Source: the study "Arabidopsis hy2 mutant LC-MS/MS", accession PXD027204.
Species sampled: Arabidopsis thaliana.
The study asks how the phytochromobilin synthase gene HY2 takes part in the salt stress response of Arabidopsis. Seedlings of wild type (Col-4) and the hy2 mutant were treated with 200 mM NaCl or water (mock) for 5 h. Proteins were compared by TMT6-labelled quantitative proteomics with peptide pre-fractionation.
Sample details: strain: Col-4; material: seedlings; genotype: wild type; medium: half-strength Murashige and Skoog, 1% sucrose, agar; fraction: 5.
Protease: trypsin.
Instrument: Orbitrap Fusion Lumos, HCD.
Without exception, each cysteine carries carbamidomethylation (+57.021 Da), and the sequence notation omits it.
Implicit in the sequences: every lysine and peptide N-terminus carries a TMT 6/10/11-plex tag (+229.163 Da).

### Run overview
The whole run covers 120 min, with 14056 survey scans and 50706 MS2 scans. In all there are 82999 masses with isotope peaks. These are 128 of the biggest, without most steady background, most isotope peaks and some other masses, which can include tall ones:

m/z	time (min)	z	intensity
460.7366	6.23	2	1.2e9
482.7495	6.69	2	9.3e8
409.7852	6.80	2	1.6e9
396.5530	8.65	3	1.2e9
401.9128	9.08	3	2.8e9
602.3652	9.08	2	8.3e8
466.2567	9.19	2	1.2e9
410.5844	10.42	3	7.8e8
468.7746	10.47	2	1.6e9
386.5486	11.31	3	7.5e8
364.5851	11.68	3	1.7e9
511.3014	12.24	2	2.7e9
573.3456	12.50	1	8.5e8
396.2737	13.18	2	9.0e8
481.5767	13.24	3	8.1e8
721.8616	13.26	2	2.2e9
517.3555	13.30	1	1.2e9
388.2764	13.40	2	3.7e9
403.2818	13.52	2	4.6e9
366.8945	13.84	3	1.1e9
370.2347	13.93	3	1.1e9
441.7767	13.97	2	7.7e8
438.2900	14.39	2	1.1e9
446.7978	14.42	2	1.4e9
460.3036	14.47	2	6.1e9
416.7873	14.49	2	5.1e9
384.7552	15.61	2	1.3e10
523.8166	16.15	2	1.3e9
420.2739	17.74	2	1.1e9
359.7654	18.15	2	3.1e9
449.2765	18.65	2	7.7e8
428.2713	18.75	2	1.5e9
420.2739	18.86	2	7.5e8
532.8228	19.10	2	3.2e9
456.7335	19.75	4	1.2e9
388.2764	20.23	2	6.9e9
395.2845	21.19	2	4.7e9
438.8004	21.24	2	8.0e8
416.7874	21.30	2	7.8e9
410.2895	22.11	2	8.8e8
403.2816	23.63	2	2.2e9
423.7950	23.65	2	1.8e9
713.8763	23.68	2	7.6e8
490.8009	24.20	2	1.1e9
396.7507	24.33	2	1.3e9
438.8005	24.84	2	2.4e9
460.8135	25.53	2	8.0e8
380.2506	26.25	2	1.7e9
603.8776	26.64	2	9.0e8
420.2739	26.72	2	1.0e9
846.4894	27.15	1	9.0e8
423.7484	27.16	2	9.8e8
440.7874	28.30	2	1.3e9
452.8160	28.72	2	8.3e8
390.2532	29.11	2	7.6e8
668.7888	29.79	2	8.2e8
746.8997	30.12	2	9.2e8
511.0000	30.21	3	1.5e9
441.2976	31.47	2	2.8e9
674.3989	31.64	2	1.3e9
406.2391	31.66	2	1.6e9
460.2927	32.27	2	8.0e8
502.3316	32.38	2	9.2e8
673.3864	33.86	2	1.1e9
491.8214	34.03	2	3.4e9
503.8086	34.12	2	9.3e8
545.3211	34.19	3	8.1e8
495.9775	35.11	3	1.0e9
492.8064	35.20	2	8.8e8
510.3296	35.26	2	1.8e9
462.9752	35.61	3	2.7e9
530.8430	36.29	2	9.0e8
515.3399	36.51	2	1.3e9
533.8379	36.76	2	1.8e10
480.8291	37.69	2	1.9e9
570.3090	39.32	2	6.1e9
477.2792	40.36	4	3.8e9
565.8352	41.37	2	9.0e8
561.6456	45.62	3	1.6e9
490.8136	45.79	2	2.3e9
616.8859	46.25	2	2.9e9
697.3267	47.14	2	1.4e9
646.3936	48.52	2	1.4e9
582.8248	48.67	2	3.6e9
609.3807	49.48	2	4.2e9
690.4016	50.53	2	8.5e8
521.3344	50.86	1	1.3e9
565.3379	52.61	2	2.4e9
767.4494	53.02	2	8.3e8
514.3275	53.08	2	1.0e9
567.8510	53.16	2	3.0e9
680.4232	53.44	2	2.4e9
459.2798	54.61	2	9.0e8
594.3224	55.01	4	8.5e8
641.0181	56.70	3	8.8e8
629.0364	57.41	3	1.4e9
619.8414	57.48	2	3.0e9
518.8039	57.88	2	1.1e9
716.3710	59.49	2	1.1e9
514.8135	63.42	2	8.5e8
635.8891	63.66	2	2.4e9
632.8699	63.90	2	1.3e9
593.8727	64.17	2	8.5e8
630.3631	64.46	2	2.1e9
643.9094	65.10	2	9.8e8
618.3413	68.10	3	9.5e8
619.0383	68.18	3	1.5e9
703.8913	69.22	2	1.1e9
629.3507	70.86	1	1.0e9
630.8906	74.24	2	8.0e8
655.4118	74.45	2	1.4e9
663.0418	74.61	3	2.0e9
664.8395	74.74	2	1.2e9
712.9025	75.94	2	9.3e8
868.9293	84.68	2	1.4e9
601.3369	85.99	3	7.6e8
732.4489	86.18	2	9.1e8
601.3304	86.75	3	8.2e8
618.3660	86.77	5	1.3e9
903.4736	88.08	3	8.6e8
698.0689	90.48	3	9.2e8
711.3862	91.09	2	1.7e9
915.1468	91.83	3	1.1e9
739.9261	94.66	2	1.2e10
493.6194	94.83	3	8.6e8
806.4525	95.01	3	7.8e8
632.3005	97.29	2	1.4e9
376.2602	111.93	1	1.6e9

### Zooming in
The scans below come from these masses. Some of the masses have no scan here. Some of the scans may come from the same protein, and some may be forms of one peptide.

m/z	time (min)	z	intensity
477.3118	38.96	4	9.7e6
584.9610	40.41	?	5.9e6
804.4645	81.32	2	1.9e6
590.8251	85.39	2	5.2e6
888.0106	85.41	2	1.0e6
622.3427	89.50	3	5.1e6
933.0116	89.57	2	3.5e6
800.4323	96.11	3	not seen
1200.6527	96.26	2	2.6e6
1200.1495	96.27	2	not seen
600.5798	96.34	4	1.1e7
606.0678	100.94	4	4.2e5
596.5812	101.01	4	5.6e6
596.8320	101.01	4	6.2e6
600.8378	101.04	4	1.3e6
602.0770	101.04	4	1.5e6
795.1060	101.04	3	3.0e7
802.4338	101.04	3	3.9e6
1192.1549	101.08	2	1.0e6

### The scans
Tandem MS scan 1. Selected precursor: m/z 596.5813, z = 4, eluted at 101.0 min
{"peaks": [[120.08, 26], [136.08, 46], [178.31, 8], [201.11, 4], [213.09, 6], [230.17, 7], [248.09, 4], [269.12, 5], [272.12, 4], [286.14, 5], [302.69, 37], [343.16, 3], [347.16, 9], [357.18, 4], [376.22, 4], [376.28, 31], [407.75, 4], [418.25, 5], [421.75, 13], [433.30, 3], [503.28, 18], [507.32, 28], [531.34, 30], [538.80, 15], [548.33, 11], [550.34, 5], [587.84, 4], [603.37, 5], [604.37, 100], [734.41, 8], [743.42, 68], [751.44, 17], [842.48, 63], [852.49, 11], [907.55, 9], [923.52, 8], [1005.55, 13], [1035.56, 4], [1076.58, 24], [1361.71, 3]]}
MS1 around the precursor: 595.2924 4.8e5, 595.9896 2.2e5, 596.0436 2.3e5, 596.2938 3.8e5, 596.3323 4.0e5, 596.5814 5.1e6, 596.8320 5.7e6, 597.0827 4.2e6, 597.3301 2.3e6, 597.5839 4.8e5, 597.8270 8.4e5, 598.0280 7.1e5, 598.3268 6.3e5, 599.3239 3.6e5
Leading candidate: TSLPDVYAIGDVATFPMK, 0.99
Assignments: {"120.08": "imm(F)", "136.08": "imm(Y)", "213.09": "int. PD", "230.17": "cleaved tag", "272.12": "int. GDV", "286.14": "int. IGD", "302.69": "y3++", "343.16": "int. GDVA", "357.18": "int. AIGD", "376.22": "y4++", "376.28": "y1+", "418.25": "b2+", "507.32": "y2+", "531.34": "b3+", "604.37": "y3+", "734.41": "y4-NH3+", "743.42": "b5+", "751.44": "y4+", "842.48": "b6+", "852.49": "y5+", "923.52": "y6+", "1005.55": "b7+", "1076.58": "b8+", "1361.71": "b11+"}

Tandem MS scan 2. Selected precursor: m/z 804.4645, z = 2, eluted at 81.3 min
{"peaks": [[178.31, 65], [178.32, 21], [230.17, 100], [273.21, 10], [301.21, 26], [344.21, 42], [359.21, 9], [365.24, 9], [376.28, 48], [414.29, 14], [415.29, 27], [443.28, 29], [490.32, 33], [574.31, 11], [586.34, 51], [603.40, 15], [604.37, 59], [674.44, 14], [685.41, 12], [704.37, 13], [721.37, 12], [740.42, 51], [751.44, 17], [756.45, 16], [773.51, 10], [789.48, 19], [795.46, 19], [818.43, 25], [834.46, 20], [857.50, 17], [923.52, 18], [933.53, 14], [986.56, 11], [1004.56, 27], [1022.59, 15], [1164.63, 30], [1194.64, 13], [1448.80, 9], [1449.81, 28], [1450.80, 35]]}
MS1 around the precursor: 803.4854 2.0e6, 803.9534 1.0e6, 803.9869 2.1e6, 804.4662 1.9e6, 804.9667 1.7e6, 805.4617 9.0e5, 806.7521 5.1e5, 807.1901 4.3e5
Leading candidate: ALGDVATFPMK, 0.50; alternatively AIGDVATFPMK, 0.50
Leucine and isoleucine cannot be told apart here.
Assignments under the best match: {"230.17": "cleaved tag", "273.21": "a1+", "301.21": "b1+", "376.28": "y1+", "414.29": "b2+", "586.34": "b4+", "604.37": "y3+", "685.41": "b5+", "751.44": "y4+", "756.45": "b6+", "795.46": "parent-H2O++", "857.50": "b7+", "923.52": "y6+", "986.56": "b8-H2O+", "1004.56": "b8+", "1022.59": "y7+", "1194.64": "y9+"}

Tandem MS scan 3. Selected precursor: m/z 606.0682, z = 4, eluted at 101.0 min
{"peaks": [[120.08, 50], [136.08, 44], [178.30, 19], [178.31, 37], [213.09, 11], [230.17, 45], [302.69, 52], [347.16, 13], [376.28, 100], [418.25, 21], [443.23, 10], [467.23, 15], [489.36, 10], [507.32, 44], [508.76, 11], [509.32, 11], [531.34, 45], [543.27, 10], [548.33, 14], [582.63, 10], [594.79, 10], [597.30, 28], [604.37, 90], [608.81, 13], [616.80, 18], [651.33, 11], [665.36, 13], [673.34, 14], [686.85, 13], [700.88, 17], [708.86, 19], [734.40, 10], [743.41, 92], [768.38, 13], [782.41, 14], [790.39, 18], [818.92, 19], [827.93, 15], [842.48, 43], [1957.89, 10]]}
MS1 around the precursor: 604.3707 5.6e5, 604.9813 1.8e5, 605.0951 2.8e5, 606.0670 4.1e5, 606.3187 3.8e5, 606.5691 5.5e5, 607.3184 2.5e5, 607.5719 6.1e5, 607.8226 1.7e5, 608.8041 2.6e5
Against scan 1, this peptide measures about 37.95 Da heavier. The peaks in common include scan 1's b2+, b3+, b5+, b6+, y1+, y2+, y3+ and y3++.
Leading candidate: TSLPDVYAIGDVATFPMK with a calcium ion in place of two protons (+37.947 Da); the site is not settled, 0.90
Assignments: {"120.08": "imm(F)", "136.08": "imm(Y)", "213.09": "int. PD", "230.17": "cleaved tag", "302.69": "y3++", "376.28": "y1+", "418.25": "b2+", "507.32": "y2+", "531.34": "b3+", "604.37": "y3+", "616.80": "y9++", "673.34": "y10++", "708.86": "y11++", "734.40": "y4-NH3+", "743.41": "b5+", "790.39": "y12++", "842.48": "b6+"}

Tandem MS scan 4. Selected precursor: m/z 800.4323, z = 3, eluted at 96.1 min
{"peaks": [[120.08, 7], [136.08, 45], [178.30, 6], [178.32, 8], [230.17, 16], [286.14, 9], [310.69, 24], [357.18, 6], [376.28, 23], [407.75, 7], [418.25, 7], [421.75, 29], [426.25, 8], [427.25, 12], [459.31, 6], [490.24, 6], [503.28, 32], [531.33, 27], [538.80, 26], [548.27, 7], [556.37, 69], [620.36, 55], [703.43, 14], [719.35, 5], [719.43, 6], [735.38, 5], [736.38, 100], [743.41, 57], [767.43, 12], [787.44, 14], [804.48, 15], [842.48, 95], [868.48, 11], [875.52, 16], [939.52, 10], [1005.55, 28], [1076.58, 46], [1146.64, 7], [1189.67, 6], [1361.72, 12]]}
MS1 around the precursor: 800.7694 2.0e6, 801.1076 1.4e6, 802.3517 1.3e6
Relative to scan 1, this peptide measures about 15.98 Da heavier. Recurring here: scan 1's b2+, b3+, b5+, b6+, b7+, b8+, b11+ and y1+. Shifted by that mass, divided by the ion's charge: scan 1's y3+ to 620.36, y3++ to 310.69, y4+ to 767.43, y5+ to 868.48, y6+ to 939.52.
Leading candidate: TSLPDVYAIGDVATFPM(+15.99)K, 0.90
Assignments: {"120.08": "imm(F)", "136.08": "imm(Y)", "230.17": "cleaved tag", "286.14": "int. IGD", "310.69": "y3++", "357.18": "int. AIGD", "376.28": "y1+", "418.25": "b2+", "459.31": "y2-CH4SO+", "531.33": "b3+", "556.37": "y3-CH4SO+", "620.36": "y3+", "703.43": "y4-CH4SO+", "743.41": "b5+", "767.43": "y4+", "804.48": "y5-CH4SO+", "842.48": "b6+", "868.48": "y5+", "875.52": "y6-CH4SO+", "939.52": "y6+", "1005.55": "b7+", "1076.58": "b8+", "1146.64": "y9-CH4SO+", "1189.67": "b9+", "1361.72": "b11+"}

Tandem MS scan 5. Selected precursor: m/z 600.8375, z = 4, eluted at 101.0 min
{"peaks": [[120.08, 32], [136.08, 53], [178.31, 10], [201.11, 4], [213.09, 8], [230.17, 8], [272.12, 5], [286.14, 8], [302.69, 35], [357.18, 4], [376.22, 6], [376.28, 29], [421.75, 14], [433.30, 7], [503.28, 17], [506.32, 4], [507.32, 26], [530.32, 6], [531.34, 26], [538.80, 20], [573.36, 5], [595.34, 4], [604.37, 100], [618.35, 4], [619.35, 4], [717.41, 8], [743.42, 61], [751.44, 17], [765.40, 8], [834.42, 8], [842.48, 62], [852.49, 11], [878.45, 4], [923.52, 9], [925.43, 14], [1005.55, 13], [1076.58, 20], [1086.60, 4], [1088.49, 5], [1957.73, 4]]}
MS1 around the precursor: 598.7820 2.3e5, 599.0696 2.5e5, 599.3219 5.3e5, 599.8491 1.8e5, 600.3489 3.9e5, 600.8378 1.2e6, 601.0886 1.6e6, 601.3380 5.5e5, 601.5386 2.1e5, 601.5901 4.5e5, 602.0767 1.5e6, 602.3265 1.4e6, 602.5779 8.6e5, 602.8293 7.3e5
Leading candidate: TSLPDVYAIGDVATFP(+15.99)MK selected as M+1, 0.50; alternatively TSLPDVYAIGDVATFPM(+15.99)K selected as M+1, 0.35
Too few site-determining ions to place the modification firmly.
Assignments under the best match: {"120.08": "imm(F)", "136.08": "imm(Y)", "213.09": "int. PD", "230.17": "cleaved tag", "272.12": "int. GDV", "286.14": "int. IGD", "357.18": "int. AIGD", "376.28": "y1+", "507.32": "y2+", "531.34": "b3+", "743.42": "b5+", "842.48": "b6+", "1005.55": "b7+", "1076.58": "b8+"}

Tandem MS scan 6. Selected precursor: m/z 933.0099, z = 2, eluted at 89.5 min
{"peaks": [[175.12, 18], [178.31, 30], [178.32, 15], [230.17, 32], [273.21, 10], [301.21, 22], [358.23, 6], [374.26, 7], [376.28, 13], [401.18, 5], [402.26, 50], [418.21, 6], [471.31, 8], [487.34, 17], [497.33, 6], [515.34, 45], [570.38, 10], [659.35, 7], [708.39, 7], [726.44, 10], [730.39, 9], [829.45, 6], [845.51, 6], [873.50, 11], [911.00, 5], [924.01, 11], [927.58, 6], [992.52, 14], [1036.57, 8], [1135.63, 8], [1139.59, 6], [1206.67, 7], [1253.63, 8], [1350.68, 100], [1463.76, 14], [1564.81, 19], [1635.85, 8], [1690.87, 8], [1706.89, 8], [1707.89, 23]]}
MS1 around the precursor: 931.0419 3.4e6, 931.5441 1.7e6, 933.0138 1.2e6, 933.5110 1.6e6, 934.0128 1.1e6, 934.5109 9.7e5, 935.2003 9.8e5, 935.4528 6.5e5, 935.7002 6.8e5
Leading candidate: ATLPNFYVAAGIGGER, 0.99
Assignments: {"175.12": "y1+", "230.17": "cleaved tag", "273.21": "a1+", "301.21": "b1+", "374.26": "a2+", "401.18": "y4-NH3+", "402.26": "b2+", "418.21": "y4+", "487.34": "a3+", "497.33": "b3-H2O+", "515.34": "b3+", "659.35": "y7+", "726.44": "b5+", "730.39": "y8+", "829.45": "y9+", "845.51": "a6+", "873.50": "b6+", "924.01": "parent-H2O++", "992.52": "y10+", "1036.57": "b7+", "1135.63": "b8+", "1139.59": "y11+", "1206.67": "b9+", "1253.63": "y12+", "1350.68": "y13+", "1463.76": "y14+", "1564.81": "y15+"}

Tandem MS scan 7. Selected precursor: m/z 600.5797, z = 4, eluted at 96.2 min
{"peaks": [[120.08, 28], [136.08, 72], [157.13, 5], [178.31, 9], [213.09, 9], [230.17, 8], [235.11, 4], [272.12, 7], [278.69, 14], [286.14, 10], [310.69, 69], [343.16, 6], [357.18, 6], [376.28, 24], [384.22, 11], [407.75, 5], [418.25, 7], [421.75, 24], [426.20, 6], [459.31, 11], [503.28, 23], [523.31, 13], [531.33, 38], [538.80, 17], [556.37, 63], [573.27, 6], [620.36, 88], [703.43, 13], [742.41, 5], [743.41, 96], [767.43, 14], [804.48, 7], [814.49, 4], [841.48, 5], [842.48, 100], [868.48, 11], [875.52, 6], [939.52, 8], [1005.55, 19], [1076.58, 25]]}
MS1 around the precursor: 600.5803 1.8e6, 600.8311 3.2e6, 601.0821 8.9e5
The same neutral mass as scan 4, in a different charge state and at about the same time. Recurring here: that scan's b7+, b8+, y1+, y3+, y3++, y4+, y5+ and y6+.
Leading candidate: TSLPDVYAIGDVATFPM(+15.99)K, 0.99
Assignments: {"120.08": "imm(F)", "136.08": "imm(Y)", "213.09": "int. PD", "230.17": "cleaved tag", "235.11": "int. YA", "272.12": "int. GDV", "278.69": "y3-CH4SO++", "286.14": "int. IGD", "310.69": "y3++", "343.16": "int. GDVA", "357.18": "int. AIGD", "376.28": "y1+", "384.22": "y4++", "418.25": "b2+", "459.31": "y2-CH4SO+", "523.31": "y2+", "531.33": "b3+", "556.37": "y3-CH4SO+", "620.36": "y3+", "703.43": "y4-CH4SO+", "743.41": "b5+", "767.43": "y4+", "804.48": "y5-CH4SO+", "814.49": "a6+", "842.48": "b6+", "868.48": "y5+", "875.52": "y6-CH4SO+", "939.52": "y6+", "1005.55": "b7+", "1076.58": "b8+"}

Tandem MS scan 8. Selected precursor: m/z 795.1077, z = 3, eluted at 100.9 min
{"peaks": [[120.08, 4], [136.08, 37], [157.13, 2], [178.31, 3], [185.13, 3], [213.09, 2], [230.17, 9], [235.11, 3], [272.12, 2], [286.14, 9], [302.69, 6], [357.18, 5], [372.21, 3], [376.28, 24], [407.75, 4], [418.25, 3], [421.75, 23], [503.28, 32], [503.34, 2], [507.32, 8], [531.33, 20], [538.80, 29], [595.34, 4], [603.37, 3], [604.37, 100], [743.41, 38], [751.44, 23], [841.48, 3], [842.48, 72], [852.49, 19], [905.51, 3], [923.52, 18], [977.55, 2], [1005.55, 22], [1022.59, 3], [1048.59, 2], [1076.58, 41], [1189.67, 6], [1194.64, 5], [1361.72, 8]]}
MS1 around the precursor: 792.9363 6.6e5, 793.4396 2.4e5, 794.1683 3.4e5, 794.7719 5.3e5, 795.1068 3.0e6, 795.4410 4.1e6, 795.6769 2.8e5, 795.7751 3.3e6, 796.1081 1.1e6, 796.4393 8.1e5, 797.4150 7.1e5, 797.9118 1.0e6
Same neutral mass as scan 1, at another charge and at about the same time. Recurring here: scan 1's b11+, y1+, y2+, y3+, y3++, y4+, y5+ and y6+.
Leading candidate: TSLPDVYAIGDVATFPMK, 0.99
Assignments: {"120.08": "imm(F)", "136.08": "imm(Y)", "157.13": "int. AI-CO", "185.13": "int. AI", "213.09": "int. PD", "230.17": "cleaved tag", "235.11": "int. YA", "272.12": "int. GDV", "286.14": "int. IGD", "302.69": "y3++", "357.18": "int. AIGD", "376.28": "y1+", "418.25": "b2+", "503.34": "a3+", "507.32": "y2+", "531.33": "b3+", "604.37": "y3+", "743.41": "b5+", "751.44": "y4+", "842.48": "b6+", "852.49": "y5+", "905.51": "y6-H2O+", "923.52": "y6+", "977.55": "a7+", "1005.55": "b7+", "1022.59": "y7+", "1048.59": "a8+", "1076.58": "b8+", "1189.67": "b9+", "1194.64": "y9+", "1361.72": "b11+"}

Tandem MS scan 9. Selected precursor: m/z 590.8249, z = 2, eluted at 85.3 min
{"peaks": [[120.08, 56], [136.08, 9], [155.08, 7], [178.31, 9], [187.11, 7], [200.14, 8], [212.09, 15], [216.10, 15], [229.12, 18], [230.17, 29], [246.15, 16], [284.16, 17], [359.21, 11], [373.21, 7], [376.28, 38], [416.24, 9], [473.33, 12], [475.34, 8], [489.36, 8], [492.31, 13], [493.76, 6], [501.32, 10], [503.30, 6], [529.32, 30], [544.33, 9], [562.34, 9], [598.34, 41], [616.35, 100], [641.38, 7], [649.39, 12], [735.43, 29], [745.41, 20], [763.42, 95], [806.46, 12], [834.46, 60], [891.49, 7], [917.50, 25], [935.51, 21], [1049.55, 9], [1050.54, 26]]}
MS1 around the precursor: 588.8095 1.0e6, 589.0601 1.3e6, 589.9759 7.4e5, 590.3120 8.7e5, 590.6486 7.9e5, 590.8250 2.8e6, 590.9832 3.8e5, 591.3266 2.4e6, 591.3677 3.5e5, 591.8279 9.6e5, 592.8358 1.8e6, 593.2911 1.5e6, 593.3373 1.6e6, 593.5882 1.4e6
Leading candidate: EGLSFATNI, 0.99
Assignments: {"120.08": "imm(F)", "216.10": "int. TN", "229.12": "y2-NH3+", "230.17": "cleaved tag", "246.15": "y2+", "359.21": "b1+", "416.24": "b2+", "501.32": "a3+", "529.32": "b3+", "598.34": "b4-H2O+", "616.35": "b4+", "735.43": "a5+", "745.41": "b5-H2O+", "763.42": "b5+", "806.46": "a6+", "834.46": "b6+", "917.50": "b7-H2O+", "935.51": "b7+", "1049.55": "b8+"}

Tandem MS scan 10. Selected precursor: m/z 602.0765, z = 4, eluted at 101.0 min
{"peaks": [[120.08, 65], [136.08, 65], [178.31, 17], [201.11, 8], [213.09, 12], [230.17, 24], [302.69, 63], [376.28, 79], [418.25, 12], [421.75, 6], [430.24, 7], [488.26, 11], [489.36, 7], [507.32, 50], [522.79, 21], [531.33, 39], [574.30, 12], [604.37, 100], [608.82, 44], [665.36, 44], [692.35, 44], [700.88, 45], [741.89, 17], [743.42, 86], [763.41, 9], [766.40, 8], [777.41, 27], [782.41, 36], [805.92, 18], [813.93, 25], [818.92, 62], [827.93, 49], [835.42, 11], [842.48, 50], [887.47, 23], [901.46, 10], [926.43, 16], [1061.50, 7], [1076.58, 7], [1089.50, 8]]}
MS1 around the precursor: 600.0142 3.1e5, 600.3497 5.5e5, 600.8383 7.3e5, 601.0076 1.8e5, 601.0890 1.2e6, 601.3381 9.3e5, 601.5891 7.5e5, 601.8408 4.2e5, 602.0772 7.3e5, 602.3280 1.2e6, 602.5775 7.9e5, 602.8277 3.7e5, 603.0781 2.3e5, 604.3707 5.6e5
Compared with scan 8, the neutral mass is about 21.98 Da heavier. Recurring here: scan 8's b3+, b5+, b6+, b8+, y1+, y2+, y3+ and y3++.
Leading candidate: TSLPDVYAIGDVATFPMK plus a sodium ion in place of a proton (+21.982 Da), site not determined, 0.90
Assignments: {"120.08": "imm(F)", "136.08": "imm(Y)", "213.09": "int. PD", "230.17": "cleaved tag", "302.69": "y3++", "376.28": "y1+", "418.25": "b2+", "507.32": "y2+", "531.33": "b3+", "604.37": "y3+", "608.82": "y9++", "665.36": "y10++", "700.88": "y11++", "743.42": "b5+", "782.41": "y12++", "842.48": "b6+", "1076.58": "b8+"}

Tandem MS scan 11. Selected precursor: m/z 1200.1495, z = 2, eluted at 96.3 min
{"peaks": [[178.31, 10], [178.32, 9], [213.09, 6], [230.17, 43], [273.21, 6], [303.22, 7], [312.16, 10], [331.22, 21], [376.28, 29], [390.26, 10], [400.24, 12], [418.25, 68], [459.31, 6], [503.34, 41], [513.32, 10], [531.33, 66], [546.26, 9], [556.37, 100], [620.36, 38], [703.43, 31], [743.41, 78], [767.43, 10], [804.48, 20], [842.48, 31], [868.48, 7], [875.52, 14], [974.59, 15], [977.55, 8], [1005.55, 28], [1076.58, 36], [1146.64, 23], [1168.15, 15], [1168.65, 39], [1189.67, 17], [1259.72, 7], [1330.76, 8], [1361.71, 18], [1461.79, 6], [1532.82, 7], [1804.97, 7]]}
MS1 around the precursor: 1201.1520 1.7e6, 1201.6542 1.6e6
Same neutral mass as scan 7, at another charge and at about the same time. The peaks in common include that scan's b5+, b6+, b7+, b8+, y1+, y3+, y4+ and y5+.
Leading candidate: TSLPDVYAIGDVATFPM(+15.99)K, 0.99
Assignments: {"213.09": "int. PD", "230.17": "cleaved tag", "303.22": "a1+", "312.16": "int. PDV", "331.22": "b1+", "376.28": "y1+", "390.26": "a2+", "400.24": "b2-H2O+", "418.25": "b2+", "459.31": "y2-CH4SO+", "503.34": "a3+", "513.32": "b3-H2O+", "531.33": "b3+", "546.26": "int. PDVYA", "556.37": "y3-CH4SO+", "620.36": "y3+", "703.43": "y4-CH4SO+", "743.41": "b5+", "767.43": "y4+", "804.48": "y5-CH4SO+", "842.48": "b6+", "868.48": "y5+", "875.52": "y6-CH4SO+", "974.59": "y7-CH4SO+", "977.55": "a7+", "1005.55": "b7+", "1076.58": "b8+", "1146.64": "y9-CH4SO+", "1168.15": "parent-CH4SO++", "1168.65": "parent-CH4SO++ isotope", "1189.67": "b9+", "1259.72": "y10-CH4SO+", "1330.76": "y11-CH4SO+", "1361.71": "b11+", "1804.97": "y15-CH4SO+"}

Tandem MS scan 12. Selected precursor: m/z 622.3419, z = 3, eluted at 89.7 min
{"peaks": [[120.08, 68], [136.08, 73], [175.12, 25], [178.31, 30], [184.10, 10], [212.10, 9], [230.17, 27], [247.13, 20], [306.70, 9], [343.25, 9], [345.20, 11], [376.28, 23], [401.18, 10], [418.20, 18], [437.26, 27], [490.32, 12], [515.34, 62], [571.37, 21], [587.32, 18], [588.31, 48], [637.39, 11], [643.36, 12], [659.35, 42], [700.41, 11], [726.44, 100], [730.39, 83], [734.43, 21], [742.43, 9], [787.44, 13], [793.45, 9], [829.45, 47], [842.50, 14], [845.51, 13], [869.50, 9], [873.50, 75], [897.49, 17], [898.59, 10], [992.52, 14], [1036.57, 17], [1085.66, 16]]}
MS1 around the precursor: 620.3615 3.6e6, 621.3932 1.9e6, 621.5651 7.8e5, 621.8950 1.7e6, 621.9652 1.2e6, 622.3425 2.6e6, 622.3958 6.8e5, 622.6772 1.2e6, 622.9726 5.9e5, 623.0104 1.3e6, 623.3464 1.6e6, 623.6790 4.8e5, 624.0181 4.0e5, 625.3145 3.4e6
The same neutral mass as scan 6, in a different charge state and at about the same time. Recurring here: scan 6's b6+, b7+, y1+, y4+, y7+, y8+, y9+ and y10+.
Leading candidate: ATLPNFYVAAGIGGER, 0.99
Assignments: {"120.08": "imm(F)", "136.08": "imm(Y)", "175.12": "y1+", "212.10": "int. PN", "230.17": "cleaved tag", "401.18": "y4-NH3+", "418.20": "y4+", "515.34": "b3+", "588.31": "y6+", "659.35": "y7+", "726.44": "b5+", "730.39": "y8+", "829.45": "y9+", "845.51": "a6+", "873.50": "b6+", "992.52": "y10+", "1036.57": "b7+"}

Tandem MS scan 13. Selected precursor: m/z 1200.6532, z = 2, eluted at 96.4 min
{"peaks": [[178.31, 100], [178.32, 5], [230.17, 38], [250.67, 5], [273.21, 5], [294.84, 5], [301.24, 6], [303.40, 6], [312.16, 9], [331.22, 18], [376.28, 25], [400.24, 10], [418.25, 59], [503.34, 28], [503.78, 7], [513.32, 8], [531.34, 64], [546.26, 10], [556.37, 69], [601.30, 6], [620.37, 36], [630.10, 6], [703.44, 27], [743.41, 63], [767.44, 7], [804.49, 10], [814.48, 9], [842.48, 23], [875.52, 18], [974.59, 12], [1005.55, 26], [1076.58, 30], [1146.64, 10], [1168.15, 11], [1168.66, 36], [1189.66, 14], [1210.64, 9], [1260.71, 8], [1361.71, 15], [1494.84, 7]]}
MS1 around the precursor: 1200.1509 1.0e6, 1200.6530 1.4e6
Leading candidate: TSLPDVYAIGDVATFPM(+15.99)K selected as M+1, 0.95
Assignments: {"230.17": "cleaved tag", "312.16": "int. PDV", "331.22": "b1+", "376.28": "y1+", "400.24": "b2-H2O+", "418.25": "b2+", "503.34": "a3+", "513.32": "b3-H2O+", "531.34": "b3+", "546.26": "int. PDVYA", "556.37": "y3-CH4SO+", "620.37": "y3+", "703.44": "y4-CH4SO+", "743.41": "b5+", "767.44": "y4+", "804.49": "y5-CH4SO+", "842.48": "b6+", "875.52": "y6-CH4SO+", "974.59": "y7-CH4SO+", "1005.55": "b7+", "1076.58": "b8+", "1146.64": "y9-CH4SO+", "1168.15": "parent-CH4SO++", "1168.66": "parent-CH4SO++ isotope", "1189.66": "b9+", "1210.64": "y9+", "1361.71": "b11+"}

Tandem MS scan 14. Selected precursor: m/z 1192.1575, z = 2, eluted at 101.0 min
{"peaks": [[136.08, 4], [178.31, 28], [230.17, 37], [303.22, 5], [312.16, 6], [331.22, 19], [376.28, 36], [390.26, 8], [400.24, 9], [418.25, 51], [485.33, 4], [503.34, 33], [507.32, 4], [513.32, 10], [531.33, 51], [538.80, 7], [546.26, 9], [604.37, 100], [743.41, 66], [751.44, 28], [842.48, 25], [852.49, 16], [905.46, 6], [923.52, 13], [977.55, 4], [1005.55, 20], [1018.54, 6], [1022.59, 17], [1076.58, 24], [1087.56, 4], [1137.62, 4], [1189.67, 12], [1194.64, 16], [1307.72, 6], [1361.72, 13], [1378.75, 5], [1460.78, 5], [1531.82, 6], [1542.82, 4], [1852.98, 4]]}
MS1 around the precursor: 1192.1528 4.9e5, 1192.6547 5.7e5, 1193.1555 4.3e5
Same neutral mass as scan 8, at another charge and at about the same time. The peaks in common include scan 8's y1+, y2+, y3+, y4+, y5+, y6+, y7+ and y9+.
Leading candidate: TSLPDVYAIGDVATFPMK, 0.99
Assignments: {"136.08": "imm(Y)", "230.17": "cleaved tag", "303.22": "a1+", "312.16": "int. PDV", "331.22": "b1+", "376.28": "y1+", "390.26": "a2+", "400.24": "b2-H2O+", "418.25": "b2+", "503.34": "a3+", "507.32": "y2+", "513.32": "b3-H2O+", "531.33": "b3+", "546.26": "int. PDVYA", "604.37": "y3+", "743.41": "b5+", "751.44": "y4+", "842.48": "b6+", "852.49": "y5+", "923.52": "y6+", "977.55": "a7+", "1005.55": "b7+", "1018.54": "y17-NH3++", "1022.59": "y7+", "1076.58": "b8+", "1137.62": "y8+", "1189.67": "b9+", "1194.64": "y9+", "1307.72": "y10+", "1361.72": "b11+", "1378.75": "y11+", "1460.78": "b12+", "1531.82": "b13+", "1852.98": "y15+"}

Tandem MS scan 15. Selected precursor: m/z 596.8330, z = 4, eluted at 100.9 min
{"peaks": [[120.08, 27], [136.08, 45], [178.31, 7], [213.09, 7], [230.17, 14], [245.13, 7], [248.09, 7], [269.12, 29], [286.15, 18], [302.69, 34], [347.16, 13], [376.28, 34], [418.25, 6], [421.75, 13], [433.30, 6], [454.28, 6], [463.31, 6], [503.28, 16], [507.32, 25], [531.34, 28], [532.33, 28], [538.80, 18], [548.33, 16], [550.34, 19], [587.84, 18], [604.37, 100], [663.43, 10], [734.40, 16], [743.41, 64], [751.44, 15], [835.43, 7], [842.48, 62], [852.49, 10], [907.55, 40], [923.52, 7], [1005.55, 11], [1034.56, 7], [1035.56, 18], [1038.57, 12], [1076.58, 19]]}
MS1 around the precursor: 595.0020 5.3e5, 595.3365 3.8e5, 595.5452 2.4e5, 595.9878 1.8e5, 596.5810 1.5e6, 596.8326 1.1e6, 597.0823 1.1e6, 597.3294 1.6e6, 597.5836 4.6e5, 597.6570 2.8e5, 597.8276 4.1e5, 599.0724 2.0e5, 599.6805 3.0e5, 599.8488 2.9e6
Leading candidate: TSLPDVYAIGDVATFPMK selected as M+1, 0.99
Assignments: {"120.08": "imm(F)", "136.08": "imm(Y)", "213.09": "int. PD", "230.17": "cleaved tag", "245.13": "int. FP", "302.69": "y3++", "376.28": "y1+", "418.25": "b2+", "507.32": "y2+", "531.34": "b3+", "604.37": "y3+", "743.41": "b5+", "751.44": "y4+", "842.48": "b6+", "852.49": "y5+", "923.52": "y6+", "1005.55": "b7+", "1076.58": "b8+"}

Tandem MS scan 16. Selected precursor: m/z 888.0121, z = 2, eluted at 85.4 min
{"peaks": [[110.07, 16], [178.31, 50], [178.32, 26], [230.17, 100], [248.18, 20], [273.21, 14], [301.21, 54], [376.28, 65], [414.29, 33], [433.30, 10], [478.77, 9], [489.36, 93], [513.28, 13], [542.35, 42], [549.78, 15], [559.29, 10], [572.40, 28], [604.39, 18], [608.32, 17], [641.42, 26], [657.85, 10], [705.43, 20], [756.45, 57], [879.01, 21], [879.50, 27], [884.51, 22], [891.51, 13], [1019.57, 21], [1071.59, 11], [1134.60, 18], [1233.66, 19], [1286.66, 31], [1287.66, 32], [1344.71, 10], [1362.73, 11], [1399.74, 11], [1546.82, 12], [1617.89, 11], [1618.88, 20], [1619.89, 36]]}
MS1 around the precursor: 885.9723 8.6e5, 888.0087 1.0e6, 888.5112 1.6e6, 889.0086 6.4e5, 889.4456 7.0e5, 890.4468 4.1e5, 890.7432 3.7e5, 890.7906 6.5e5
Leading candidate: AIQVDQWTDIK, 0.99
Assignments: {"230.17": "cleaved tag", "273.21": "a1+", "301.21": "b1+", "376.28": "y1+", "414.29": "b2+", "489.36": "y2+", "542.35": "b3+", "559.29": "y7-NH3++", "604.39": "y3+", "641.42": "b4+", "705.43": "y4+", "756.45": "b5+", "879.01": "parent-H2O++", "879.50": "parent-NH3++", "884.51": "b6+", "891.51": "y5+", "1019.57": "y6+", "1134.60": "y7+", "1233.66": "y8+", "1286.66": "b9+", "1287.66": "b9+ isotope", "1344.71": "y9-NH3+", "1399.74": "b10+"}

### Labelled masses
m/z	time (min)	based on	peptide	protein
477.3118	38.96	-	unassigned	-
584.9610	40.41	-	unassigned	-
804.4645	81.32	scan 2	ALGDVATFPMK (I or L uncertain)	MDAR2 (or a close relative)
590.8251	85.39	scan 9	EGLSFATNI	MDAR2
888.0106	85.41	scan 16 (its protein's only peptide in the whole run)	AIQVDQWTDIK	HR4 (rests on one peptide)
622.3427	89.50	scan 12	ATLPNFYVAAGIGGER	MDAR2
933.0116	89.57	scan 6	ATLPNFYVAAGIGGER	MDAR2
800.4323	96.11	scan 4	TSLPDVYAIGDVATFPM(+15.99)K	MDAR2
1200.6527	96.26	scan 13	TSLPDVYAIGDVATFPM(+15.99)K selected as M+1	MDAR2
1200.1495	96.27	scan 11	TSLPDVYAIGDVATFPM(+15.99)K	MDAR2
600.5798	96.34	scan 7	TSLPDVYAIGDVATFPM(+15.99)K	MDAR2
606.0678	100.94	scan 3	TSLPDVYAIGDVATFPMK + a calcium ion in place of two protons (+37.947 Da) (site open)	MDAR2
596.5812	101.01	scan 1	TSLPDVYAIGDVATFPMK	MDAR2
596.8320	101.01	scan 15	TSLPDVYAIGDVATFPMK selected as M+1	MDAR2
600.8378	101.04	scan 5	TSLPDVYAIGDVATFP(+15.99)MK selected as M+1 (site uncertain)	MDAR2
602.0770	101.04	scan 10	TSLPDVYAIGDVATFPMK + a sodium ion in place of a proton (+21.982 Da) (site open)	MDAR2
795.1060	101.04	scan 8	TSLPDVYAIGDVATFPMK	MDAR2
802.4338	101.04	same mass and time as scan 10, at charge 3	TSLPDVYAIGDVATFPMK, carrying a sodium ion in place of a proton (+21.982 Da) at an undetermined site	MDAR2
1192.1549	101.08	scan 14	TSLPDVYAIGDVATFPMK	MDAR2

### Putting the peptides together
- Scans 1, 2, 3, 4, 5, 6, 7, 8, 9, 10, 11, 12, 13, 14 and 15: 4 peptides of Monodehydroascorbate reductase 2 (MDAR2, Q93WJ8). These scans cover residues 62-77, 288-305 and 427-435 of its 435 residues. 1 of the peptides could also come from a close relative.